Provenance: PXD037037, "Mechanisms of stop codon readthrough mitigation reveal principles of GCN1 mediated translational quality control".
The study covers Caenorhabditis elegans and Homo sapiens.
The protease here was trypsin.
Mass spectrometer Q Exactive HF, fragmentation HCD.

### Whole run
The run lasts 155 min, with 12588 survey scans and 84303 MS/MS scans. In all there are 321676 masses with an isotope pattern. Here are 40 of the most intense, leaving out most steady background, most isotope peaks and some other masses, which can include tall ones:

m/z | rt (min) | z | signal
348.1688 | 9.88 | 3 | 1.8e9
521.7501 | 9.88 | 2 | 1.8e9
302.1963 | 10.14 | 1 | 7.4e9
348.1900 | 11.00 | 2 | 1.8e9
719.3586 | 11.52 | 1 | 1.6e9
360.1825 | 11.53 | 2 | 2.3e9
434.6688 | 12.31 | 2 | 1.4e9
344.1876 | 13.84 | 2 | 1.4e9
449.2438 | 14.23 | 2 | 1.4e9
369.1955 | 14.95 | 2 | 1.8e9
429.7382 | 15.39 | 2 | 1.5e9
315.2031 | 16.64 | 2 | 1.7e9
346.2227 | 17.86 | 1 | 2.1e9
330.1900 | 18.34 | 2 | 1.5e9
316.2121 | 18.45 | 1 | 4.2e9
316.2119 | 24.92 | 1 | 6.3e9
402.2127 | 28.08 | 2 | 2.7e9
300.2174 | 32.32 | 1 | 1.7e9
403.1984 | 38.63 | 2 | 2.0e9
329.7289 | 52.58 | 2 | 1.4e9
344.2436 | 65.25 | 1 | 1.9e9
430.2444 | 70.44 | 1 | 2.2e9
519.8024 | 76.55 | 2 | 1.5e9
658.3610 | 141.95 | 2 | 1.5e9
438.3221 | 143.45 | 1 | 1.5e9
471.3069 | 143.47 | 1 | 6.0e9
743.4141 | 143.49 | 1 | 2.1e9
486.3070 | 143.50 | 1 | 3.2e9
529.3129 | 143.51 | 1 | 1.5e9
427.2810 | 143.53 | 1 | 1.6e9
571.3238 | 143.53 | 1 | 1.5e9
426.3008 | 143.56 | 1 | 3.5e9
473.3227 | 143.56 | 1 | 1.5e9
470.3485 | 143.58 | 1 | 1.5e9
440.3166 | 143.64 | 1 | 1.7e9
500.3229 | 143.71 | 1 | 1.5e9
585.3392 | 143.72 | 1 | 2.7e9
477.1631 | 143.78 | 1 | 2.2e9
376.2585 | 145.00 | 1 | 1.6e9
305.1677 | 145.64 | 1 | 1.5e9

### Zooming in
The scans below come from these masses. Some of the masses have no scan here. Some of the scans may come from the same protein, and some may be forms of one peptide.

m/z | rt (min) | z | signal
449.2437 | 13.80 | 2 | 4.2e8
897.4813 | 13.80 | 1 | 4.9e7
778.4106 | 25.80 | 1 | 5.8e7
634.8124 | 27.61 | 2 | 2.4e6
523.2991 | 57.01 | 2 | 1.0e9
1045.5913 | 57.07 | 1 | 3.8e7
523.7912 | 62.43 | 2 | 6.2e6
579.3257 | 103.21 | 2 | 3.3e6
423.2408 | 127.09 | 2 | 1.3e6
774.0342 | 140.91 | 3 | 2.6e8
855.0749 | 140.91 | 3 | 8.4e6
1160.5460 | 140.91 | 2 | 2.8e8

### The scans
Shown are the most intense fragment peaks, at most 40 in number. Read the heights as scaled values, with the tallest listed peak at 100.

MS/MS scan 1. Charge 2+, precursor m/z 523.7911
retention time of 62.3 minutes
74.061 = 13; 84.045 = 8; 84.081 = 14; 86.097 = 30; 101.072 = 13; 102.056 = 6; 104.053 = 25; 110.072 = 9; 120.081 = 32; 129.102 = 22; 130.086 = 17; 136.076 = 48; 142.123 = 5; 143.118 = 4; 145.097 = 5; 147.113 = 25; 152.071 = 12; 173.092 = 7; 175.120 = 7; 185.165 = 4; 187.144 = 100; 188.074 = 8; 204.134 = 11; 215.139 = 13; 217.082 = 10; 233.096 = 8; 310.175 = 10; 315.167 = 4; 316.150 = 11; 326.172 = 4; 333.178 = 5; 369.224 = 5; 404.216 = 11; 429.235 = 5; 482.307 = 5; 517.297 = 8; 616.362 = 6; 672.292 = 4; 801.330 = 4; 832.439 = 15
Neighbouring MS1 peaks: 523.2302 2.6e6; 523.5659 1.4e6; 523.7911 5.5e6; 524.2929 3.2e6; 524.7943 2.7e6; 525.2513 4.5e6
Fragment annotation:
ion	m/z
y(1) +K	147.113
y(2) +G	204.134
y(3) +Q[Deamidated]	333.178
y(4) +A	404.216
y(5) +I	517.297
y(6) +V	616.362
y(8) +SE	832.439
b(2) +TI	215.139
y(1)-18	129.102
y(1)-17	130.086
y(3)-18	315.167
y(3)-17	316.150
a(1)	74.061
a(2)	187.144
internal SE	217.082
internal ISEV	429.235
imm. E-18	84.045
imm. K-17	84.081
imm. L/I	86.097
imm. E	102.056
Proposed peptides:
* TISEVIAQ[Deamidated]GK [98%]
Protein: Large ribosomal subunit protein P2 (rplp-2.1, O01504)

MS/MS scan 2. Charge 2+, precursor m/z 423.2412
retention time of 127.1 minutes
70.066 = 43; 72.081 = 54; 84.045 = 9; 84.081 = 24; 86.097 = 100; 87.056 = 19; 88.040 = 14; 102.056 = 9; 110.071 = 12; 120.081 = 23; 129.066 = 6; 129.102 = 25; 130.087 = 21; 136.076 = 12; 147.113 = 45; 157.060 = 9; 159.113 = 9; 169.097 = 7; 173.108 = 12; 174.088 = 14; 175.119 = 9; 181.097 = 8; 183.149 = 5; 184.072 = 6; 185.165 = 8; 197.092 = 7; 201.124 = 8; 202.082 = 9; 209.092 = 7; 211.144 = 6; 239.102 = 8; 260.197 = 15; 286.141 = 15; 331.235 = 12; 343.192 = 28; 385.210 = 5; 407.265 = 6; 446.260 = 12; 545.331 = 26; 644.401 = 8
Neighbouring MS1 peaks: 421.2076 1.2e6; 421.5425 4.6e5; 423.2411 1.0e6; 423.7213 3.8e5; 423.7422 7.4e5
Fragment annotation:
ion	m/z
y(1) +K	147.113
y(2) +L	260.197
y(3) +A	331.235
y(4) +D	446.260
y(5) +V	545.331
y(6) +V	644.401
b(2) +NS	202.082
y(1)-18	129.102
y(1)-17	130.087
b(2)-18	184.072
a(1)	87.056
a(2)	174.088
internal VDA	286.141
internal VVDA	385.210
imm. V	72.081
imm. K-17	84.081
imm. L/I	86.097
imm. D	88.040
Proposed peptides:
* NSVVDALK [99%]
Protein: Large ribosomal subunit protein P2 (rplp-2.1, O01504)

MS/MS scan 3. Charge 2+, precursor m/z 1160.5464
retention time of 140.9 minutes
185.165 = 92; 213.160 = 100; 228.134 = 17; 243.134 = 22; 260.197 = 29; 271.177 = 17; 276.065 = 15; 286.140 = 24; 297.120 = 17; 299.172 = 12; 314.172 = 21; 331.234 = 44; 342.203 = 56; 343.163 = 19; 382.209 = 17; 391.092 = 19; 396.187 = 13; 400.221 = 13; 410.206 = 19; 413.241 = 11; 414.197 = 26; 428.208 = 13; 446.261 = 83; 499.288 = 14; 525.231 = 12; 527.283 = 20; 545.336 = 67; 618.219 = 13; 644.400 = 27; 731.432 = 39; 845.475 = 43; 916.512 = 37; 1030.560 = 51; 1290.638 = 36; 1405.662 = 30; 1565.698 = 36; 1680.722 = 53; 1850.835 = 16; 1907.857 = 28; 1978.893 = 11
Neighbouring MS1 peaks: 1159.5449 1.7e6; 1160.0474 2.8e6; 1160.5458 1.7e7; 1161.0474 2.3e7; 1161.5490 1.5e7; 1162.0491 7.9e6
Against scan 2, this peptide measures about 1474.61 Da heavier. Recurring here: scan 2's y(2), y(3), y(4), y(5) and y(6).
Fragment annotation:
ion	m/z
y(2) +LK	260.197
y(3) +A	331.234
y(4) +D	446.261
y(5) +V	545.336
y(6) +V	644.400
y(7) +S	731.432
y(8) +N	845.475
y(9) +A	916.512
y(10) +N	1030.560
y(12) +ME	1290.638
y(13) +D	1405.662
y(14) +C[Carbamidomethyl]	1565.698
y(15) +D	1680.722
y(17) +GL	1850.835
y(18) +G	1907.857
y(19) +A	1978.893
b(2) +VL	213.160
b(3) +E	342.203
b(4) +A	413.241
b(6) +GG	527.283
a(2)	185.165
a(6)	499.288
internal GGL	228.134
internal LE	243.134
internal DC[Carbamidomethyl]	276.065
internal GLD	286.140
internal AGGL	299.172
internal LEA	314.172
internal GGLD	343.163
internal DC[Carbamidomethyl]D	391.092
internal NSVV	400.221
Proposed peptides:
* VLEAGGLDC[Carbamidomethyl]DMENANSVVDALK [99%]
Protein: Large ribosomal subunit protein P2 (rplp-2.1, O01504)

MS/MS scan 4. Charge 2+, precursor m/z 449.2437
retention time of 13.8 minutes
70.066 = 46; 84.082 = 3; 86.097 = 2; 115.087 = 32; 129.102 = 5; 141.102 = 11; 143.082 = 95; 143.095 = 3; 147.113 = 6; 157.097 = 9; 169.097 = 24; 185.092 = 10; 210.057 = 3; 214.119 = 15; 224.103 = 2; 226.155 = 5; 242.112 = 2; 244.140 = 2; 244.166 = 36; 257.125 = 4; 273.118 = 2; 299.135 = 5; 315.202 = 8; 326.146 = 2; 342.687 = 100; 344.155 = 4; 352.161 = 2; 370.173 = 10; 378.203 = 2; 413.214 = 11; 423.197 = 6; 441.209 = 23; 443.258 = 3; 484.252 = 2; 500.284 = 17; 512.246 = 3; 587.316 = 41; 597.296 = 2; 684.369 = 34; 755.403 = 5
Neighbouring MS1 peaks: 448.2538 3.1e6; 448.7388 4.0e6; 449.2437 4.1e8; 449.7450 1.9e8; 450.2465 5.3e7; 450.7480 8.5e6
Fragment annotation:
ion	m/z
y(1) +K	147.113
y(2) +P	244.166
y(3) +A	315.202
y(5) +GA	443.258
y(6) +G	500.284
y(7) +S	587.316
y(8) +P	684.369
y(8)(2+)	342.687
y(9) +A	755.403
y(9)(2+)	378.203
b(2) +AA	143.082
b(3) +A	214.119
b(7)	512.246
y(1)-18	129.102
y(2)-18	226.155
a(2)	115.087
a(7)	484.252
internal AP-28	141.102
internal PS-28	157.097
internal AP	169.097
internal PS	185.092
internal PSG-18	224.103
internal PSG	242.112
internal GGAA	257.125
internal SGGA	273.118
internal PSGG	299.135
internal PSGGA	370.173
internal PSGGAA	441.209
imm. P	70.066
imm. K-17	84.082
Proposed peptides:
* AAAPSGGAAPK [99%]
Protein: Large ribosomal subunit protein P2 (rplp-2.1, O01504)

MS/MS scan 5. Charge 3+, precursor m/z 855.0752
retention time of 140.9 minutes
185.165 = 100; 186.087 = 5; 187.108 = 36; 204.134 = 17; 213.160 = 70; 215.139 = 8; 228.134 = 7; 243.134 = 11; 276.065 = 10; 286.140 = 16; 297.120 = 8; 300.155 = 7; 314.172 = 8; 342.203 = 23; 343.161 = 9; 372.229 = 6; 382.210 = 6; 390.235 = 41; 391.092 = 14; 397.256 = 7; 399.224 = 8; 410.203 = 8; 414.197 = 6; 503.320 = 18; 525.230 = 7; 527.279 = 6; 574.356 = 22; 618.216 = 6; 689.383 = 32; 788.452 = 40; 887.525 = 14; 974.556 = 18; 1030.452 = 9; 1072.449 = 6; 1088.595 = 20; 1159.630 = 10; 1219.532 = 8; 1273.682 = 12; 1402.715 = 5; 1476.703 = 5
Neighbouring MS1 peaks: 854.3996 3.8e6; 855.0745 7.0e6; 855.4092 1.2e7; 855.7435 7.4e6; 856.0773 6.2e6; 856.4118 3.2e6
Compared with scan 3, the neutral mass is about 243.13 Da heavier. Shared peaks include scan 3's b(2), b(3) and b(6). Shifted by that mass: that scan's y(2) to 503.320 (y(4) here), y(3) to 574.356 (y(5) here), y(4) to 689.383 (y(6) here), y(5) to 788.452 (y(7) here), y(6) to 887.525 (y(8) here).
Fragment annotation:
ion	m/z
y(2) +GK	204.134
y(3) +K[Carboxymethyl]	390.235
y(4) +L	503.320
y(5) +A	574.356
y(6) +D	689.383
y(7) +V	788.452
y(8) +V	887.525
y(9) +S	974.556
y(10) +N	1088.595
y(11) +A	1159.630
y(12) +N	1273.682
y(13) +E	1402.715
b(2) +VL	213.160
b(3) +E	342.203
b(6) +AGG	527.279
b(10)	1030.452
y(2)-17	187.108
a(2)	185.165
internal NA	186.087
internal LE-28	215.139
internal GGL	228.134
internal LE	243.134
internal DC[Carbamidomethyl]	276.065
internal GLD	286.140
internal DAL	300.155
internal LEA	314.172
internal GGLD	343.161
internal DC[Carbamidomethyl]D	391.092
internal VDAL	399.224
Proposed peptides:
* VLEAGGLDC[Carbamidomethyl]DMENANSVVDALK[Carboxymethyl]GK [75%]
* another sequence or form [25%]
Protein: Large ribosomal subunit protein P2 (rplp-2.1, O01504), if the peptide is right

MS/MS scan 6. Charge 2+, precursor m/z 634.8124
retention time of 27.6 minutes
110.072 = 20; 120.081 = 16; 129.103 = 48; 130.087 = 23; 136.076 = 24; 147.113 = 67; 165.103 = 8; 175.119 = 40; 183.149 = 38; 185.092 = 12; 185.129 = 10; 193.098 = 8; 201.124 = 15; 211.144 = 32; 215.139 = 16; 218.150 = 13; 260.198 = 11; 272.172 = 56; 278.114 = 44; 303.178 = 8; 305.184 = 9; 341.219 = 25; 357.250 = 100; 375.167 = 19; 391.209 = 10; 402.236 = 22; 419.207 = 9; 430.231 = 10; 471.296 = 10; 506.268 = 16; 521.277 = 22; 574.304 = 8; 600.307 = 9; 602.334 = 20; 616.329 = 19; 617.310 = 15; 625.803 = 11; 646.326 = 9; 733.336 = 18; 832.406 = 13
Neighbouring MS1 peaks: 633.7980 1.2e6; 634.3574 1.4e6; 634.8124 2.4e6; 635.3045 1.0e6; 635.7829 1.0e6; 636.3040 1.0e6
Fragment annotation:
ion	m/z
y(1) +K	147.113
y(2) +A	218.150
y(3) +S	305.184
y(4) +P	402.236
y(7) +SDE	733.336
y(8) +V	832.406
y(1)-18	129.103
y(1)-17	130.087
y(2)-17	201.124
b(4)-18	419.207
a(2)	215.139
p-18(2+)	625.803
imm. H	110.072
Proposed peptides:
* ELGHVSDEPSAK [99%]
Protein: Large subunit GTPase 1 homolog (C53H9.2, O01826)

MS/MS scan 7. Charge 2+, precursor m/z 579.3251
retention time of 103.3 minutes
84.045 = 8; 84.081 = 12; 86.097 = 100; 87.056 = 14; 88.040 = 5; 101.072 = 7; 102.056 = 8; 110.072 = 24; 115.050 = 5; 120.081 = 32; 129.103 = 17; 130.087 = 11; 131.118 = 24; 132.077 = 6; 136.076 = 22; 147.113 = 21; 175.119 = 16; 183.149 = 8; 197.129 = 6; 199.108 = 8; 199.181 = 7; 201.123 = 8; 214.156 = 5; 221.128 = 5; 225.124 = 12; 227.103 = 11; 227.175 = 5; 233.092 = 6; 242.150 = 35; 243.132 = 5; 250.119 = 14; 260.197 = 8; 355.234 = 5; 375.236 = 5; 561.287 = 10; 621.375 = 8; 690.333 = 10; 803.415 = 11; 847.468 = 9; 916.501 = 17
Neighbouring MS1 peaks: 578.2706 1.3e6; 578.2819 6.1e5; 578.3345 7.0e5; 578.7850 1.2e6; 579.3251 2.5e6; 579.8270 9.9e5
Fragment annotation:
ion	m/z
y(1) +K	147.113
y(2) +L	260.197
y(5) +GDE	561.287
y(6) +E	690.333
y(7) +L	803.415
y(8) +L	916.501
b(2) +LQ	242.150
b(3) +L	355.234
y(1)-18	129.103
y(1)-17	130.087
b(2)-17	225.124
a(2)	214.156
internal LL-28	199.181
internal LL	227.175
internal LE	243.132
imm. E-18	84.045
imm. K-17	84.081
imm. L/I	86.097
imm. D	88.040
imm. Q	101.072
imm. E	102.056
Proposed peptides:
* LQLLEGDELK [99%]
Protein: Large subunit GTPase 1 homolog (C53H9.2, O01826)

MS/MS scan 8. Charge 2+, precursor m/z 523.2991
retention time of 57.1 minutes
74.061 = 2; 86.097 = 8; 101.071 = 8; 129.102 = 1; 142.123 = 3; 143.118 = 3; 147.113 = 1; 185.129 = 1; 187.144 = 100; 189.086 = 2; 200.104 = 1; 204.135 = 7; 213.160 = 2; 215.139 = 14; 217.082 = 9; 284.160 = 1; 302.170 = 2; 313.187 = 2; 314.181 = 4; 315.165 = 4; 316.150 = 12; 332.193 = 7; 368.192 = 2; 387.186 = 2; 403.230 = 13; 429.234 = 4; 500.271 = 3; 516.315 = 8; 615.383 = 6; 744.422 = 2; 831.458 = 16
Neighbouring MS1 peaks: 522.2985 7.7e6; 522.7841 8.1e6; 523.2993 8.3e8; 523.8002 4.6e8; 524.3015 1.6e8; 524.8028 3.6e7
Compared with scan 1, the neutral mass is about 0.98 Da lighter. The peaks in common include that scan's b(2), y(1) and y(2). Moved by the same mass: scan 1's y(3) to 332.193, y(4) to 403.230, y(5) to 516.315, y(6) to 615.383, y(8) to 831.458.
Fragment annotation:
ion	m/z
y(1) +K	147.113
y(2) +G	204.135
y(3) +Q	332.193
y(4) +A	403.230
y(5) +I	516.315
y(6) +V	615.383
y(7) +E	744.422
y(8) +S	831.458
b(2) +TI	215.139
b(3) +S	302.170
y(1)-18	129.102
y(3)-18	314.181
y(3)-17	315.165
b(3)-18	284.160
a(1)	74.061
a(2)	187.144
internal IA	185.129
internal SE-28	189.086
internal AQ	200.104
internal VI	213.160
internal SE	217.082
internal IAQ	313.187
internal SEV	316.150
internal ISEV	429.234
imm. L/I	86.097
imm. Q	101.071
Proposed peptides:
* TISEVIAQGK [99%]
Protein: Large ribosomal subunit protein P2 (rplp-2.1, O01504)

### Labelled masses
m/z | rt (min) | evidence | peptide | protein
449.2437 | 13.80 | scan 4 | AAAPSGGAAPK | rplp-2.1
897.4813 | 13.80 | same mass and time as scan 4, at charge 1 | AAAPSGGAAPK | rplp-2.1
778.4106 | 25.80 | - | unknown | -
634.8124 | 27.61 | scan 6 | ELGHVSDEPSAK | C53H9.2
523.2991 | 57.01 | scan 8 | TISEVIAQGK | rplp-2.1
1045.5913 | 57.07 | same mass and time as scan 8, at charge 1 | TISEVIAQGK | rplp-2.1
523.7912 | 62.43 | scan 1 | TISEVIAQ[Deamidated]GK | rplp-2.1
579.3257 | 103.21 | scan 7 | LQLLEGDELK | C53H9.2
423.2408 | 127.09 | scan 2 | NSVVDALK | rplp-2.1
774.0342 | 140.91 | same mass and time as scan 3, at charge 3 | VLEAGGLDC[Carbamidomethyl]DMENANSVVDALK | rplp-2.1
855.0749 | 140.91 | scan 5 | VLEAGGLDC[Carbamidomethyl]DMENANSVVDALK[Carboxymethyl]GK (uncertain) | rplp-2.1, if the peptide is right
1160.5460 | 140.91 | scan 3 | VLEAGGLDC[Carbamidomethyl]DMENANSVVDALK | rplp-2.1

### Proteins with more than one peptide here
- Scans 1, 2, 3, 4 and 8: 4 peptides of Large ribosomal subunit protein P2 (rplp-2.1, O01504). These scans cover residues 26-47, 50-59 and 74-84 of its 107 residues. Scan 5 may belong here too.
- Scans 6 and 7: 2 peptides of Large subunit GTPase 1 homolog (C53H9.2, O01826). These scans cover residues 286-297 and 487-496 of its 554 residues.